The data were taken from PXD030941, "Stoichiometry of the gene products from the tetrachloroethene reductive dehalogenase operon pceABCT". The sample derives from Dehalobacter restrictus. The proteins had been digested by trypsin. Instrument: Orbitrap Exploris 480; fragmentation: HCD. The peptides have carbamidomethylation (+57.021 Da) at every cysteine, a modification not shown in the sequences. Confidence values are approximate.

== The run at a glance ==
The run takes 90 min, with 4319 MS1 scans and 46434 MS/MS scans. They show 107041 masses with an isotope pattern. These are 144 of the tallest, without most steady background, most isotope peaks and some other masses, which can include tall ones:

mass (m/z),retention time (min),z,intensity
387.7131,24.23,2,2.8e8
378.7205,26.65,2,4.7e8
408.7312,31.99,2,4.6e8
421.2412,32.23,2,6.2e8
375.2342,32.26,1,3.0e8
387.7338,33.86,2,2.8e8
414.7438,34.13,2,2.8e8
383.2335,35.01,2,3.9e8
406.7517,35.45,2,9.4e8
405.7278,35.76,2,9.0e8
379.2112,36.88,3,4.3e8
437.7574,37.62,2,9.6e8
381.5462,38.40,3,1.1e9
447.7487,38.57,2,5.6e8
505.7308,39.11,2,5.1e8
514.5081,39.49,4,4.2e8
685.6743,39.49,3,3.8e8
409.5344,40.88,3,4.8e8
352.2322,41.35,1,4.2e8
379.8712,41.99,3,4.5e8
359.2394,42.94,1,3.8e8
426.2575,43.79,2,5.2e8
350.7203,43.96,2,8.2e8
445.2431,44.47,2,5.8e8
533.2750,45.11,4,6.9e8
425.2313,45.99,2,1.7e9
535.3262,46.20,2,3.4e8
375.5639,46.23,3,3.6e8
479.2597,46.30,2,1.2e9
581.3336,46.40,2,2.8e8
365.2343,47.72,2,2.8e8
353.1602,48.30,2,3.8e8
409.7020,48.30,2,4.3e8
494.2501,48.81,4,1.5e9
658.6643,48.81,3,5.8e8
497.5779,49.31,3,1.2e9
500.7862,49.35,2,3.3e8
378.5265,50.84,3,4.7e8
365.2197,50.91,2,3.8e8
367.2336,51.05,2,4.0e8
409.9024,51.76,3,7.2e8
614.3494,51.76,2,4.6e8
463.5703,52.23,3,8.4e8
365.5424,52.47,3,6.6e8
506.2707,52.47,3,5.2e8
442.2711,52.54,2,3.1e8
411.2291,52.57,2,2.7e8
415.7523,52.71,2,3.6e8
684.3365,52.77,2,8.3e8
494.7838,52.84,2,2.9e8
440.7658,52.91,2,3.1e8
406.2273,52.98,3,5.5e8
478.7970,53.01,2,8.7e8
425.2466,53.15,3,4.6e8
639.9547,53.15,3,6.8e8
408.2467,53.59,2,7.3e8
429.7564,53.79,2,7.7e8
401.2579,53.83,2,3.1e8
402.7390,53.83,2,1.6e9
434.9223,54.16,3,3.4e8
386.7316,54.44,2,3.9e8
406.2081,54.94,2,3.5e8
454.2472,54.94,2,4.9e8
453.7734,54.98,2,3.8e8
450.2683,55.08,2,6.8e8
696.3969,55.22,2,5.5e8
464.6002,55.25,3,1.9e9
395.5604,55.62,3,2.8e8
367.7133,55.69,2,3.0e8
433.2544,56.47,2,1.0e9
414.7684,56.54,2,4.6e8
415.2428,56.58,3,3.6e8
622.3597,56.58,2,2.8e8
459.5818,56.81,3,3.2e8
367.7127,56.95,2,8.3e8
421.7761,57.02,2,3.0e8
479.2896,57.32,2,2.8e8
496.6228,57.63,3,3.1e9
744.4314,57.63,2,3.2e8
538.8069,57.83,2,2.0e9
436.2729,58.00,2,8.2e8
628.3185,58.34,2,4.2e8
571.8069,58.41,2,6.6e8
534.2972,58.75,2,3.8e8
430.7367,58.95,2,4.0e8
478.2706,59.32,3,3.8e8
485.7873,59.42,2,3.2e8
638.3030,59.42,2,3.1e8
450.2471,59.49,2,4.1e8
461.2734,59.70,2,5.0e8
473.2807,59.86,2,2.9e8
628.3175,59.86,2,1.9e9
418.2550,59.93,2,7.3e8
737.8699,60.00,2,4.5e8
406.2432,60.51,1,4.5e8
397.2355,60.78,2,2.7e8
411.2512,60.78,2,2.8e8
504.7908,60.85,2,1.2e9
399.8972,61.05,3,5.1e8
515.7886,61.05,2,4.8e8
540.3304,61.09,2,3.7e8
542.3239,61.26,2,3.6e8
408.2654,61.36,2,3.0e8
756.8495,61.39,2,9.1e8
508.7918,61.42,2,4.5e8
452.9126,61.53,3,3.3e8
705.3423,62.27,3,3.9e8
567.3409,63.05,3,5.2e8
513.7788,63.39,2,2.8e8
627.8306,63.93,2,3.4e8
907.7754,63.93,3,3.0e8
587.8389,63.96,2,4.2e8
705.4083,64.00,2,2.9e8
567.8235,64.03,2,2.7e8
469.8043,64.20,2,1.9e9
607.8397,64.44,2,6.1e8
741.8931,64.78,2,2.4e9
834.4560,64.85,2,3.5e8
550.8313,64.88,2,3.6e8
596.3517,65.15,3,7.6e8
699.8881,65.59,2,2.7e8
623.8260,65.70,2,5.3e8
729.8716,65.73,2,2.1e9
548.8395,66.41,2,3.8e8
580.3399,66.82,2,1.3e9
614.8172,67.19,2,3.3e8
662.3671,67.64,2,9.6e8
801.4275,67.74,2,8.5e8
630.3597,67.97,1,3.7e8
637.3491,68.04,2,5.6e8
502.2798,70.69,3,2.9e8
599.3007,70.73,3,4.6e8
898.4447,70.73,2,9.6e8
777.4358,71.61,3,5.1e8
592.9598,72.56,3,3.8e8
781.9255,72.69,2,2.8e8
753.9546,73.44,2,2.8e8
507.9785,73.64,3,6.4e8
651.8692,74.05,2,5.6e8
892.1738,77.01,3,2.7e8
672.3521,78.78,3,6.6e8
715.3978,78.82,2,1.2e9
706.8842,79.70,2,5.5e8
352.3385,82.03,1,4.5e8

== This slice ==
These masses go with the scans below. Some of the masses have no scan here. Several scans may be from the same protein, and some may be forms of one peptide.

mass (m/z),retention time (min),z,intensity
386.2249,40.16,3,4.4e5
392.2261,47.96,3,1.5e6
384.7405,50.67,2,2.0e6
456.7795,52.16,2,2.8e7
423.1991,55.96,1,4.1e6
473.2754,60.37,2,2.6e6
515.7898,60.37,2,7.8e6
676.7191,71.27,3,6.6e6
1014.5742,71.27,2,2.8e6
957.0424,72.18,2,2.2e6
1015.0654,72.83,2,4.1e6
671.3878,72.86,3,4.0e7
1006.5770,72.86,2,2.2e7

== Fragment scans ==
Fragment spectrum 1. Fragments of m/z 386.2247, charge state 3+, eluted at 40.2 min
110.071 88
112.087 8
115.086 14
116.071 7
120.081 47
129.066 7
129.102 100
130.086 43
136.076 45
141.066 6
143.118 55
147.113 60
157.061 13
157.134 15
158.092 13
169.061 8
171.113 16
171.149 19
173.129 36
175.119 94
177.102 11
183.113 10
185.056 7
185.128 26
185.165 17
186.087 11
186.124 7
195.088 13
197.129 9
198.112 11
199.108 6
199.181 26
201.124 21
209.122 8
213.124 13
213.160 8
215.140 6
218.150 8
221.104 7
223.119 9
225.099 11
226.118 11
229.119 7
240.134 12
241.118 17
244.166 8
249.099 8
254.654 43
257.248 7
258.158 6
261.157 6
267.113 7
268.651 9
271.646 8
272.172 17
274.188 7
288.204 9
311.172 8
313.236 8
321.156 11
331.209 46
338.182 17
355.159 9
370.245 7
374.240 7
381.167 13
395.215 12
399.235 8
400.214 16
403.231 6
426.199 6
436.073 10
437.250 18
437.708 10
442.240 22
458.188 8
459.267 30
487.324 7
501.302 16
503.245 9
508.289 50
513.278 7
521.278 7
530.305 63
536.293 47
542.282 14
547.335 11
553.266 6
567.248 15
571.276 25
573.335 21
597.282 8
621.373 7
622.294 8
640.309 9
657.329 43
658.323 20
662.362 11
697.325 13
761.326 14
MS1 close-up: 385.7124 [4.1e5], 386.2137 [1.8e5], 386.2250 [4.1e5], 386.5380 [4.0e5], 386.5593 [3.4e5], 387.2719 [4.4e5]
Fragment ions: 175.119 y1 +R | 338.182 y2 +Y | 437.250 y3 +V | 508.289 y4 +A | 621.373 y5 +L | 399.235 b3 +IRE | 536.293 b4 +H | 268.651 b4^2 | 158.092 y1-NH3 | 321.156 y2-NH3 | 110.071 immonium H | 112.087 immonium R-NH3 | 136.076 immonium Y
Potential peptides: {"IREHLAVYR": "good"}
From: Flagellar protein export ATPase FliI (fliI, A0A857DIT3)

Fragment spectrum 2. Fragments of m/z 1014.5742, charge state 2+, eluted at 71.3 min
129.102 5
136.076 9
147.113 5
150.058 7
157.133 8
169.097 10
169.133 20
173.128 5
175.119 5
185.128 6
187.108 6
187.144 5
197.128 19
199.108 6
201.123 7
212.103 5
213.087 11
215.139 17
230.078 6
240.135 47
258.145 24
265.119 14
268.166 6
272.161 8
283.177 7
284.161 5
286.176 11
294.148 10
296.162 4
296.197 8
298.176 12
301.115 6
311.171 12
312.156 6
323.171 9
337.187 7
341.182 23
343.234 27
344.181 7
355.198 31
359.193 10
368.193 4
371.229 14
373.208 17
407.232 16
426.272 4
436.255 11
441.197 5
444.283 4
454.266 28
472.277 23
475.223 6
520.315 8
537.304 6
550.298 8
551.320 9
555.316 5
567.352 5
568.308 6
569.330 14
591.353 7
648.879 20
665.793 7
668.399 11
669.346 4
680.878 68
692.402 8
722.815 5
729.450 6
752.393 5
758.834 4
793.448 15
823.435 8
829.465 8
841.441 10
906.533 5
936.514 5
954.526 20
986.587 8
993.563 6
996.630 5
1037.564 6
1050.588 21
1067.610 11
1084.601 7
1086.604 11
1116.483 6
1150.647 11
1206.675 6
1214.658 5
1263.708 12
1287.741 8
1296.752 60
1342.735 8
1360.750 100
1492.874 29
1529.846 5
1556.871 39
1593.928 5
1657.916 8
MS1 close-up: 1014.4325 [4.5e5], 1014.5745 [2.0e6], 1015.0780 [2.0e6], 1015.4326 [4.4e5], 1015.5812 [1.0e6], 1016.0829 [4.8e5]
Fragment ions: 147.113 y1 +K | 294.148 y2 +M(ox) | 407.232 y3 +L | 520.315 y4 +I | 591.353 y5 +A | 692.402 y6 +T | 793.448 y7 +T | 906.533 y8 +I | 993.563 y9 +S | 1050.588 y10 +G | 1206.675 y12 +GV | 1263.708 y13 +G | 1360.750 y14 +P | 680.878 y14^2 | 1556.871 y16 +PV | 1657.916 y17 +T | 829.465 y17^2 | 187.108 b2 +VS | 258.145 b3 +A | 371.229 b4 +I | 472.277 b5 +T | 569.330 b6 +P | 668.399 b7 +V | 129.102 y1-H2O | 729.450 y7-CH4SO | 986.587 y10-CH4SO | 1296.752 y14-CH4SO | 1342.735 y14-H2O | 648.879 y14-CH4SO^2 | 1492.874 y16-CH4SO | 1593.928 y17-CH4SO | 169.097 b2-H2O | 240.135 b3-H2O | 454.266 b5-H2O | 551.320 b6-H2O | 343.234 a4 | 444.283 a5 | 157.133 internal AI-CO | 169.133 internal PV-CO | 173.128 internal SI-CO | 185.128 internal AI | 197.128 internal PV | 199.108 internal TP | 201.123 internal SI | 212.103 internal PGG | 268.166 internal AIT-H2O | 272.161 internal SAI | 286.176 internal AIT | 298.176 internal TPV | 311.171 internal VPGG | 359.193 internal GSIT | 368.193 internal PGGVG | 373.208 internal SAIT
Potential peptides: {"VSAITPVPGGVGSITTAILM(ox)K": "firm"}
From: Bifunctional protein FolD (folD, A0A857DF67)
Likely interfering peptide: TLEMIVQQPLEVTETLGK, 2+, precursor 1015.05. Ions: 215.139 b2 | 344.181 b3 | 475.223 b4 | 1086.604 y10 | 1214.658 y11

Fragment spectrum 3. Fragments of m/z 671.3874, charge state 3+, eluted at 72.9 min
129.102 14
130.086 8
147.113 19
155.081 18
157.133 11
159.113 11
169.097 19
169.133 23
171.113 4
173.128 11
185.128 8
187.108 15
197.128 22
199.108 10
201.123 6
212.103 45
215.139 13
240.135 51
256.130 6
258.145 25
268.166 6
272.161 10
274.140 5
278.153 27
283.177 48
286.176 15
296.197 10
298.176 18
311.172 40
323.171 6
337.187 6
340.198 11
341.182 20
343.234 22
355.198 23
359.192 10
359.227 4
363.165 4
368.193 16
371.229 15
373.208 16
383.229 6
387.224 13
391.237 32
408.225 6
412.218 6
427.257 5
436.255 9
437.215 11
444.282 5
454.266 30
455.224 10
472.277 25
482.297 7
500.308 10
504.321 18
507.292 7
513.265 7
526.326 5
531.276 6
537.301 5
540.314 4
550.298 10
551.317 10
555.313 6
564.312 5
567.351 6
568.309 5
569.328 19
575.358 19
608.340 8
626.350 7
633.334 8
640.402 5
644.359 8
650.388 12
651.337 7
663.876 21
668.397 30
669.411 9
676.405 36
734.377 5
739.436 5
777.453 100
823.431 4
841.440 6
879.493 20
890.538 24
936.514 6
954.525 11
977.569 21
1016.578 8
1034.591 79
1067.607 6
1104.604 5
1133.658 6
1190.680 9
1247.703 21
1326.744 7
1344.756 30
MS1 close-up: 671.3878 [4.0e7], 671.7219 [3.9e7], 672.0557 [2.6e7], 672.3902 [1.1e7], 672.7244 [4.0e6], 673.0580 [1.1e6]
Relative to scan 2, the neutral mass is about 15.99 Da lighter. Shared peaks include scan 2's b2, b3, b4, b5, b6, b7 and y1. Moved by the same mass: that scan's y2 to 278.153, y3 to 391.237, y4 to 504.321, y5 to 575.358, y6 to 676.405.
Fragment ions: 147.113 y1 +K | 278.153 y2 +M | 391.237 y3 +L | 504.321 y4 +I | 575.358 y5 +A | 676.405 y6 +T | 777.453 y7 +T | 890.538 y8 +I | 977.569 y9 +S | 1034.591 y10 +G | 1133.658 y11 +V | 1190.680 y12 +G | 1247.703 y13 +G | 1344.756 y14 +P | 187.108 b2 +VS | 258.145 b3 +A | 371.229 b4 +I | 472.277 b5 +T | 569.328 b6 +P | 668.397 b7 +V | 879.493 b10 +PGG | 129.102 y1-H2O | 130.086 y1-NH3 | 1016.578 y10-H2O | 1326.744 y14-H2O | 663.876 y14-H2O^2 | 169.097 b2-H2O | 240.135 b3-H2O | 454.266 b5-H2O | 551.317 b6-H2O | 650.388 b7-H2O | 1104.604 b13-H2O | 159.113 a2 | 343.234 a4 | 444.282 a5 | 640.402 a7 | 155.081 internal PG | 157.133 internal AI-CO | 169.133 internal PV-CO | 171.113 internal TP-CO | 173.128 internal SI-CO | 185.128 internal AI | 197.128 internal PV | 199.108 internal TP | 201.123 internal SI | 212.103 internal PGG | 215.139 internal IT | 256.130 internal TTA-H2O | 268.166 internal AIT-H2O | 272.161 internal SAI | 274.140 internal TTA | 286.176 internal AIT | 298.176 internal TPV | 311.172 internal VPGG | 359.192 internal GSIT | 368.193 internal PGGVG | 373.208 internal SAIT | 383.229 internal AITP | 387.224 internal ITTA | 408.225 internal PVPGG | 455.224 internal PGGVGS | 507.292 internal PVPGGV
Potential peptides: {"VSAITPVPGGVGSITTAILMK": "firm"}
From: Bifunctional protein FolD (folD, A0A857DF67)

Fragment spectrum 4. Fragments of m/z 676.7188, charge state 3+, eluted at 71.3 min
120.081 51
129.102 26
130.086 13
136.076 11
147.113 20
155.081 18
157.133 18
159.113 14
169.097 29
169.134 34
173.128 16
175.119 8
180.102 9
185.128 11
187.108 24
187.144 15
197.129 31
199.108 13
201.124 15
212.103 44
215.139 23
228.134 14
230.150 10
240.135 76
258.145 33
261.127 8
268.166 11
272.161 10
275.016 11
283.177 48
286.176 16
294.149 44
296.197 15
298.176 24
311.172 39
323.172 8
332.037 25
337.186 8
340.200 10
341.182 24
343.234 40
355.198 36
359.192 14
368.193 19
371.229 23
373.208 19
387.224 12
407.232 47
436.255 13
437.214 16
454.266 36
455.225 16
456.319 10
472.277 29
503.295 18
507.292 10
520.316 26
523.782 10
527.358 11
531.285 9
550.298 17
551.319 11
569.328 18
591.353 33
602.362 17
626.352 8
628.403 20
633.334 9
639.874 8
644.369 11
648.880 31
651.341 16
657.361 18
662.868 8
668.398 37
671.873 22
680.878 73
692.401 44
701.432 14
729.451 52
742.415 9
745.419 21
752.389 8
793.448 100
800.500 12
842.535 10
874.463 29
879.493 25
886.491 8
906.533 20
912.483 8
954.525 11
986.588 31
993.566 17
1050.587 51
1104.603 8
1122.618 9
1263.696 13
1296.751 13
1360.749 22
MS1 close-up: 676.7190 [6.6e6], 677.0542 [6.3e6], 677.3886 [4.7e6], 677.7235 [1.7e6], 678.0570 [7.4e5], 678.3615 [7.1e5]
Same neutral mass as scan 2, at another charge and at about the same time. The peaks in common include scan 2's y6, y7, y8, y9, y10, y13, y14 and y14^2.
Fragment ions: 147.113 y1 +K | 294.149 y2 +M(ox) | 407.232 y3 +L | 520.316 y4 +I | 591.353 y5 +A | 692.401 y6 +T | 793.448 y7 +T | 906.533 y8 +I | 993.566 y9 +S | 1050.587 y10 +G | 1263.696 y13 +GGV | 1360.749 y14 +P | 680.878 y14^2 | 187.108 b2 +VS | 258.145 b3 +A | 371.229 b4 +I | 472.277 b5 +T | 569.328 b6 +P | 668.398 b7 +V | 879.493 b10 +PGG | 1122.618 b13 +VGS | 129.102 y1-H2O | 130.086 y1-NH3 | 456.319 y4-CH4SO | 503.295 y4-NH3 | 527.358 y5-CH4SO | 628.403 y6-CH4SO | 729.451 y7-CH4SO | 842.535 y8-CH4SO | 986.588 y10-CH4SO | 1296.751 y14-CH4SO | 648.880 y14-CH4SO^2 | 671.873 y14-H2O^2 | 169.097 b2-H2O | 240.135 b3-H2O | 454.266 b5-H2O | 551.319 b6-H2O | 1104.603 b13-H2O | 159.113 a2 | 230.150 a3 | 343.234 a4 | 155.081 internal PG | 157.133 internal AI-CO | 169.134 internal PV-CO | 173.128 internal SI-CO | 185.128 internal AI | 187.144 internal IT-CO | 197.129 internal PV | 199.108 internal TP | 201.124 internal SI | 212.103 internal PGG | 215.139 internal IT | 261.127 internal LM(ox) | 268.166 internal AIT-H2O | 272.161 internal SAI | 286.176 internal AIT | 298.176 internal TPV | 311.172 internal VPGG | 359.192 internal GSIT | 368.193 internal PGGVG | 373.208 internal SAIT | 387.224 internal ITTA | 455.225 internal PGGVGS | 507.292 internal PVPGGV
Potential peptides: {"VSAITPVPGGVGSITTAILM(ox)K": "firm"}
From: Bifunctional protein FolD (folD, A0A857DF67)

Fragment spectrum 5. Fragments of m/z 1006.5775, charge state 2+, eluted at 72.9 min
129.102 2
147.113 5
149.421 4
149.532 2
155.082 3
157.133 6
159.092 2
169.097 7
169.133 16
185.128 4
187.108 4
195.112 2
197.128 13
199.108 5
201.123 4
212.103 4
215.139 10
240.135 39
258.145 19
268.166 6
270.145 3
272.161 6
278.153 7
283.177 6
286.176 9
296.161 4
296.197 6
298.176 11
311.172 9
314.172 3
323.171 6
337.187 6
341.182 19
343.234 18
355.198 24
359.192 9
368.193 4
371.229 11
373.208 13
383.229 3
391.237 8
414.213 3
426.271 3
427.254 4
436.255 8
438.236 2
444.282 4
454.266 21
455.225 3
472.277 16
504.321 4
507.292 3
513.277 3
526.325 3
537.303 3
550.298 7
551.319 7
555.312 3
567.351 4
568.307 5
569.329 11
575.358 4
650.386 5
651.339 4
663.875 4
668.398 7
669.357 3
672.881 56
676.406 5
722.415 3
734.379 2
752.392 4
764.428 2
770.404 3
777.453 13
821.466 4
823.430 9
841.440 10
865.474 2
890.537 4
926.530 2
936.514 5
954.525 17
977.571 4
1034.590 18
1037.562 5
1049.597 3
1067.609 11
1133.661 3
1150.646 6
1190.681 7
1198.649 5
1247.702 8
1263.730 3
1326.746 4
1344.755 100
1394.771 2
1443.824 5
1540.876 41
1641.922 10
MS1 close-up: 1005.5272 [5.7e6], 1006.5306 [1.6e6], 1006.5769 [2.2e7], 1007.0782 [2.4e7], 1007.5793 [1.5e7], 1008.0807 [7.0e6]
Same neutral mass as scan 3, at another charge and at about the same time. Recurring here: that scan's y7, y8, y9, y10, y11, y12, y13 and y14.
Fragment ions: 147.113 y1 +K | 278.153 y2 +M | 391.237 y3 +L | 504.321 y4 +I | 575.358 y5 +A | 676.406 y6 +T | 777.453 y7 +T | 890.537 y8 +I | 977.571 y9 +S | 1034.590 y10 +G | 1133.661 y11 +V | 1190.681 y12 +G | 1247.702 y13 +G | 1344.755 y14 +P | 672.881 y14^2 | 1443.824 y15 +V | 722.415 y15^2 | 1540.876 y16 +P | 1641.922 y17 +T | 821.466 y17^2 | 187.108 b2 +VS | 258.145 b3 +A | 371.229 b4 +I | 472.277 b5 +T | 569.329 b6 +P | 668.398 b7 +V | 129.102 y1-H2O | 1326.746 y14-H2O | 663.875 y14-H2O^2 | 169.097 b2-H2O | 240.135 b3-H2O | 454.266 b5-H2O | 551.319 b6-H2O | 650.386 b7-H2O | 343.234 a4 | 444.282 a5 | 155.082 internal PG | 157.133 internal AI-CO | 169.133 internal PV-CO | 185.128 internal AI | 197.128 internal PV | 199.108 internal TP | 201.123 internal SI | 212.103 internal PGG | 215.139 internal IT | 268.166 internal AIT-H2O | 272.161 internal SAI | 286.176 internal AIT | 298.176 internal TPV | 311.172 internal VPGG | 359.192 internal GSIT | 368.193 internal PGGVG | 373.208 internal SAIT | 383.229 internal AITP | 455.225 internal PGGVGS | 507.292 internal PVPGGV
Potential peptides: {"VSAITPVPGGVGSITTAILMK": "firm"}
From: Bifunctional protein FolD (folD, A0A857DF67)

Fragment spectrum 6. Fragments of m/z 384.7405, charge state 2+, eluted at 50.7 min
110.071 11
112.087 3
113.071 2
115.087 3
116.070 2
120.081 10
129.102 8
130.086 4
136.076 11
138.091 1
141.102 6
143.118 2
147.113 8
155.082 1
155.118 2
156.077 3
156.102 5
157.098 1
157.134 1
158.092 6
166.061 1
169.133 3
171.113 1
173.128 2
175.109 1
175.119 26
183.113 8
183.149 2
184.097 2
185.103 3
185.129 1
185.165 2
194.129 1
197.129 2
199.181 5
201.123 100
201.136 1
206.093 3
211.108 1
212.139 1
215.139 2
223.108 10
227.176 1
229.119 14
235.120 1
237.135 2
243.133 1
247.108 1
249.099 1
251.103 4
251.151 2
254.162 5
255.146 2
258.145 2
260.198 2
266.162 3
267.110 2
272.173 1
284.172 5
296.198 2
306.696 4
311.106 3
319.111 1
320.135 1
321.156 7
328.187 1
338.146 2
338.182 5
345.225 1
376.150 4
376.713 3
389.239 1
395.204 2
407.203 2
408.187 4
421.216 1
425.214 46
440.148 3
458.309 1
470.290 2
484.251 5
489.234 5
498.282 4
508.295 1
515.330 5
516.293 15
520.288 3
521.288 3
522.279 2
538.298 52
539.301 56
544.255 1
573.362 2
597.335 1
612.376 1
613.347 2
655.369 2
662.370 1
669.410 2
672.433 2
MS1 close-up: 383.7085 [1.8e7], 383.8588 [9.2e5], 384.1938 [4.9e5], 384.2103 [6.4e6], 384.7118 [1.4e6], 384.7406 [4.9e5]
Fragment ions: 175.119 y1 +R | 345.225 y3 +LG | 458.309 y4 +L | 515.330 y5 +G | 306.696 y6^2 +P | 669.410 y7 +G | 157.098 b2 +VG | 158.092 y1-NH3 | 129.102 a2 | 112.087 immonium R-NH3
Potential peptides: {"VGPGLLGR": "good"}
From: Flagellar protein export ATPase FliI (fliI, A0A857DIT3)

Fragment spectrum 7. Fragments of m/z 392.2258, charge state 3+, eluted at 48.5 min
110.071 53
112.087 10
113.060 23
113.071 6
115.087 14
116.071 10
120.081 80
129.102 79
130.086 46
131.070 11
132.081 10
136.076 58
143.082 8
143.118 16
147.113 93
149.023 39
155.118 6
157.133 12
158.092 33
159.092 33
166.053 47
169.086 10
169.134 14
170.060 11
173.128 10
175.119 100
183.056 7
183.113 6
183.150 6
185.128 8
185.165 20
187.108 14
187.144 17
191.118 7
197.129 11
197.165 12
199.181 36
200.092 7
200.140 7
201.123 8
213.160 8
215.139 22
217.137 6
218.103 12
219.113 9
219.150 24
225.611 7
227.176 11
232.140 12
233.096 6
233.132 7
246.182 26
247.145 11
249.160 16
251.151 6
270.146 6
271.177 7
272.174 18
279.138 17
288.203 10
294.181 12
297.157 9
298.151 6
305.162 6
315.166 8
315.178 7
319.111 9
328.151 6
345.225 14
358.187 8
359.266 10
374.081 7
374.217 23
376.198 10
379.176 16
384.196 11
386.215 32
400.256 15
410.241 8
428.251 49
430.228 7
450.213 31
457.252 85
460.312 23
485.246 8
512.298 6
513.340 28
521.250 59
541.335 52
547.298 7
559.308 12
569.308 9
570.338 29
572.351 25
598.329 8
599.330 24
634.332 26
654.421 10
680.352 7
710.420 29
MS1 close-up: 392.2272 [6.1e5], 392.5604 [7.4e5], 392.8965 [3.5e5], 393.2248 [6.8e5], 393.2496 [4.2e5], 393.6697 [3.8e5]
Fragment ions: 175.119 y1 +R | 232.140 y2 +G | 379.176 y3 +M(ox) | 450.213 y4 +A | 225.611 y4^2 | 521.250 y5 +A | 634.332 y6 +I | 374.217 y7^2 +I | 200.140 b2 +KA | 315.166 b3 +D | 428.251 b4 +I | 541.335 b5 +I | 654.421 b6 +I | 158.092 y1-NH3 | 315.178 y3-CH4SO | 386.215 y4-CH4SO | 457.252 y5-CH4SO | 570.338 y6-CH4SO | 183.113 b2-NH3 | 297.157 b3-H2O | 410.241 b4-H2O | 400.256 a4 | 513.340 a5 | 112.087 immonium R-NH3
Potential peptides: {"KADIIIAAM(ox)GR": "firm"}
From: Bifunctional protein FolD (folD, A0A857DF67)

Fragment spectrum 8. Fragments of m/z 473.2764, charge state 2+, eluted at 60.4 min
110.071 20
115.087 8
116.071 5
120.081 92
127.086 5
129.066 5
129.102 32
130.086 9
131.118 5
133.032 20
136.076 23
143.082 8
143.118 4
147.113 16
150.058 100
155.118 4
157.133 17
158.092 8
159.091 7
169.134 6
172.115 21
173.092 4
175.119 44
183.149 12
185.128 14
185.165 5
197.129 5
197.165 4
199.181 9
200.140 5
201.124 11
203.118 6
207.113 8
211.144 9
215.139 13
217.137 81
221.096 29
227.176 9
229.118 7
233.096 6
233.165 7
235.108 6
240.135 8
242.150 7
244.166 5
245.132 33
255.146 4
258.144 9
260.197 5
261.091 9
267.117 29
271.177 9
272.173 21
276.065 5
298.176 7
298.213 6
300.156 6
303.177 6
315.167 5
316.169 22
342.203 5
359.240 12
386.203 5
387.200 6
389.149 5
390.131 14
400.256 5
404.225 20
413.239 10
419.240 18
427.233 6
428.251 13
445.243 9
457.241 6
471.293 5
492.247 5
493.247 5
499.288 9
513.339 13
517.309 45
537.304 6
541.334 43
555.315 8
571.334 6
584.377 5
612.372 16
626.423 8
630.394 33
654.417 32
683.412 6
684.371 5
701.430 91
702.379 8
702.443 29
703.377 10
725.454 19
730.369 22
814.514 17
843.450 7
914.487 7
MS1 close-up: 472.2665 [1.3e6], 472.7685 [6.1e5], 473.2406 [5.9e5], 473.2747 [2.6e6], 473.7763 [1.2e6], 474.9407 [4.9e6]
Against scan 7, the neutral mass is about 229.12 Da lighter. The peaks in common include scan 7's b2, b3, b4, b5 and b6. Shifted by that mass: scan 7's y3 to 150.058 (y1 here), y4 to 221.096 (y2 here).
Fragment ions: 150.058 y1 +M | 221.096 y2 +A | 200.140 b2 +KA | 315.167 b3 +D | 428.251 b4 +I | 541.334 b5 +I | 654.417 b6 +I | 725.454 b7 +A | 400.256 a4 | 513.339 a5 | 626.423 a6
Potential peptides: {"KADIIIAAM": "firm"}
From: Bifunctional protein FolD (folD, A0A857DF67)

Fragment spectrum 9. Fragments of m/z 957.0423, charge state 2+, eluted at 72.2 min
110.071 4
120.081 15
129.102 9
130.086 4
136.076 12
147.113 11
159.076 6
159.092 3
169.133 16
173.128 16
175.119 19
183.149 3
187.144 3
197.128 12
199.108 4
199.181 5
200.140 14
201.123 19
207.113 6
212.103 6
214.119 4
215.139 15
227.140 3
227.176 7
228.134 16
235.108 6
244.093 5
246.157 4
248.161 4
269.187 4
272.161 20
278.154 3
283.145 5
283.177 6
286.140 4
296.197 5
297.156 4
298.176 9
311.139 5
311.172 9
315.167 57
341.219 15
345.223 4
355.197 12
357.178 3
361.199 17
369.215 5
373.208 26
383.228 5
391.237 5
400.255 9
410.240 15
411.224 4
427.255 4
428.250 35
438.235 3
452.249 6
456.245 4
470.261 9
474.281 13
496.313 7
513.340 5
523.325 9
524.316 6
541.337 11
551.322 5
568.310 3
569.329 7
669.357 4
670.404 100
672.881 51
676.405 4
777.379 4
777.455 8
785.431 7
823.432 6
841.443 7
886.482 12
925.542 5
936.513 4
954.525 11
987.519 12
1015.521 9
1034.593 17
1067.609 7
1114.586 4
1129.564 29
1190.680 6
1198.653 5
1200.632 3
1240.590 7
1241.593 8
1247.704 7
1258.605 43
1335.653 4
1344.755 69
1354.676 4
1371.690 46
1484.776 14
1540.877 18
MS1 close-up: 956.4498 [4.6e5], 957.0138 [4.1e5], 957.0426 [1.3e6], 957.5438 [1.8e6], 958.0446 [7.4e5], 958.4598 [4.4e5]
Against scan 3, the neutral mass is about 99.07 Da lighter. Shared peaks include scan 3's y2, y3, y6, y7, y10, y12, y13 and y14. Moved by the same mass: that scan's b3 to 159.076 (b2 here), b4 to 272.161 (b3 here), b5 to 373.208 (b4 here), b6 to 470.261 (b5 here), b7 to 569.329 (b6 here).
Fragment ions: 147.113 y1 +K | 278.154 y2 +M | 391.237 y3 +L | 676.405 y6 +TAI | 777.455 y7 +T | 1034.593 y10 +GSI | 1190.680 y12 +GV | 1247.704 y13 +G | 1344.755 y14 +P | 672.881 y14^2 | 1540.877 y16 +PV | 159.076 b2 +SA | 272.161 b3 +I | 373.208 b4 +T | 470.261 b5 +P | 569.329 b6 +V | 936.513 b11 | 129.102 y1-H2O | 130.086 y1-NH3 | 355.197 b4-H2O | 452.249 b5-H2O | 551.322 b6-H2O | 541.337 a6 | 212.103 internal PGG | 214.119 internal GGV | 298.176 internal TPV | 311.172 internal VPGG | 383.228 internal AITP
Potential peptides: {"SAITPVPGGVGSITTAILMK": "firm"}
From: Bifunctional protein FolD (folD, A0A857DF67)

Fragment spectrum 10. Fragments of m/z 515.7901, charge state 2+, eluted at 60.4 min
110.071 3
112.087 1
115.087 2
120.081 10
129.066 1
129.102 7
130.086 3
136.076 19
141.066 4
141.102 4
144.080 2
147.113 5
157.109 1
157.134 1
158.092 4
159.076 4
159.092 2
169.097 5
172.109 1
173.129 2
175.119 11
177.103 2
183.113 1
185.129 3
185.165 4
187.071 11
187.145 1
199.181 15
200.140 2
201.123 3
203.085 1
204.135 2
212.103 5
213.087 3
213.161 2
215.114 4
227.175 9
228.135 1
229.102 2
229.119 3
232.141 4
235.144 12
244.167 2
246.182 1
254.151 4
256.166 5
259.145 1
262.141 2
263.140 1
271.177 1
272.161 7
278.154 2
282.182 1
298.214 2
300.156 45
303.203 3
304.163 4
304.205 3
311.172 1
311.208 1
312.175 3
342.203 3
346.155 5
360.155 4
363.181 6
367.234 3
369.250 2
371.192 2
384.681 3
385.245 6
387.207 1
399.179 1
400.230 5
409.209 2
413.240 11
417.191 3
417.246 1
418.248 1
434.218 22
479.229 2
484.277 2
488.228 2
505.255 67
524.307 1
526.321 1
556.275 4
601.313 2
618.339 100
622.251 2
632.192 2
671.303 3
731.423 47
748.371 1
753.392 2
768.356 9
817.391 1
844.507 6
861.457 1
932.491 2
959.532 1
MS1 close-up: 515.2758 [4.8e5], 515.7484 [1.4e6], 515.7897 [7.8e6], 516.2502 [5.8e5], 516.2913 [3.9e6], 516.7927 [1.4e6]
Fragment ions: 175.119 y1 +R | 232.141 y2 +G | 363.181 y3 +M | 434.218 y4 +A | 505.255 y5 +A | 618.339 y6 +I | 731.423 y7 +I | 844.507 y8 +I | 959.532 y9 +D | 187.071 b2 +AD | 300.156 b3 +I | 413.240 b4 +I | 526.321 b5 +I | 157.109 y1-H2O | 158.092 y1-NH3 | 215.114 y2-NH3 | 346.155 y3-NH3 | 417.191 y4-NH3 | 488.228 y5-NH3 | 601.313 y6-NH3 | 159.076 a2 | 272.161 a3 | 385.245 a4 | 157.134 internal IA-CO | 185.129 internal IA | 199.181 internal II-CO | 201.123 internal DI-CO | 203.085 internal AM | 227.175 internal II | 229.119 internal DI | 256.166 internal IAA | 298.214 internal IIA | 342.203 internal DII | 369.250 internal IIAA | 387.207 internal IAAM | 112.087 immonium R-NH3
Potential peptides: {"ADIIIAAMGR": "firm"}
From: Bifunctional protein FolD (folD, A0A857DF67)

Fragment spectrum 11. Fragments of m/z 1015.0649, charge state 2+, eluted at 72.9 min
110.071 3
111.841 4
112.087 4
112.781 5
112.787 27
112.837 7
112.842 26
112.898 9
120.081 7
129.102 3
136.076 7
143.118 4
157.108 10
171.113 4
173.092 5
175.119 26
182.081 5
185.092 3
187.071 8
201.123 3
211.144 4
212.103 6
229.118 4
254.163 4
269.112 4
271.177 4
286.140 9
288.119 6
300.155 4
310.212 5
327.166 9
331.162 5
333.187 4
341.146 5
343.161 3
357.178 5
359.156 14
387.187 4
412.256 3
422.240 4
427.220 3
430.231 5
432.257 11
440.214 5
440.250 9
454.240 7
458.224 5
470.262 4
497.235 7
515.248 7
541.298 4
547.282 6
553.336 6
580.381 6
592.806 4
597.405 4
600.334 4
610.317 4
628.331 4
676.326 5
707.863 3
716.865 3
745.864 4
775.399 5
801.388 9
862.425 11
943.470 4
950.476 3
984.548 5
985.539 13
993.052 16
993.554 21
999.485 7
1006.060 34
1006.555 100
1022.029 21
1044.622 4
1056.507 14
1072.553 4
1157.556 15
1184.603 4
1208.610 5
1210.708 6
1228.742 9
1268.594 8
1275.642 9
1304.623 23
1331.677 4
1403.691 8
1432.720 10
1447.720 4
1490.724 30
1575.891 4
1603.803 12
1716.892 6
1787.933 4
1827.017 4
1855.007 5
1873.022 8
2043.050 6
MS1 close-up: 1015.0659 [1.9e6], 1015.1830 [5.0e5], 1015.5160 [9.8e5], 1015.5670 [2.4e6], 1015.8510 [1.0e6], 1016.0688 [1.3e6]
Fragment ions: no ion series assigned
Potential peptides: none found

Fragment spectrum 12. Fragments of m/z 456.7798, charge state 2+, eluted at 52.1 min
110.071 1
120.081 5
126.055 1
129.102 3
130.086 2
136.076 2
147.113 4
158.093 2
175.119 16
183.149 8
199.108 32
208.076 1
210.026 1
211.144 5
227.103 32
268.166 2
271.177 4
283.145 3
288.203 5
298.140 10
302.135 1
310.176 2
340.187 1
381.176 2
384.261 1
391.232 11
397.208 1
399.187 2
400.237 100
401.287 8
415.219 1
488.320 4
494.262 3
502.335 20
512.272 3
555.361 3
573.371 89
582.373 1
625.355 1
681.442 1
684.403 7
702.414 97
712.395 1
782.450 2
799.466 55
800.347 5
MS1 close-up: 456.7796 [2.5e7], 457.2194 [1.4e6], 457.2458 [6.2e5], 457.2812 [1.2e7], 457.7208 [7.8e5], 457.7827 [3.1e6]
Fragment ions: 175.119 y1 +R | 288.203 y2 +I | 401.287 y3 +I | 502.335 y4 +T | 573.371 y5 +A | 702.414 y6 +E | 799.466 y7 +P | 400.237 y7^2 | 211.144 b2 +IP | 340.187 b3 +E | 512.272 b5 +AT | 625.355 b6 +I | 158.093 y1-NH3 | 271.177 y2-NH3 | 384.261 y3-NH3 | 555.361 y5-H2O | 684.403 y6-H2O | 391.232 y7-H2O^2 | 494.262 b5-H2O | 183.149 a2 | 199.108 internal PE-CO | 227.103 internal PE | 298.140 internal PEA | 302.135 internal EAT | 399.187 internal PEAT | 415.219 internal EATI
Potential peptides: {"IPEATIIR": "firm"}

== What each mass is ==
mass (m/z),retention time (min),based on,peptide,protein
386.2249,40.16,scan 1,IREHLAVYR,fliI
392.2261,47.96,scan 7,KADIIIAAM(ox)GR,folD
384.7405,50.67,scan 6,VGPGLLGR,fliI
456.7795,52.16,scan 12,IPEATIIR,-
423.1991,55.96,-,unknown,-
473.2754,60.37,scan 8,KADIIIAAM,folD
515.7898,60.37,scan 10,ADIIIAAMGR,folD
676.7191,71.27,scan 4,VSAITPVPGGVGSITTAILM(ox)K,folD
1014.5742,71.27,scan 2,VSAITPVPGGVGSITTAILM(ox)K,folD
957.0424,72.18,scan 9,SAITPVPGGVGSITTAILMK,folD
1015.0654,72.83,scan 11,unknown,-
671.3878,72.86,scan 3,VSAITPVPGGVGSITTAILMK,folD
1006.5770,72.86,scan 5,VSAITPVPGGVGSITTAILMK,folD

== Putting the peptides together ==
- Scans 1 and 6: 2 peptides of Flagellar protein export ATPase FliI (fliI, A0A857DIT3). These scans cover residues 94-101 and 370-378 of its 437 residues.
- Scans 2, 3, 4, 5, 7, 8, 9 and 10: 5 peptides of Bifunctional protein FolD (folD, A0A857DF67). These scans cover residues 201-211 and 252-272 of its 283 residues.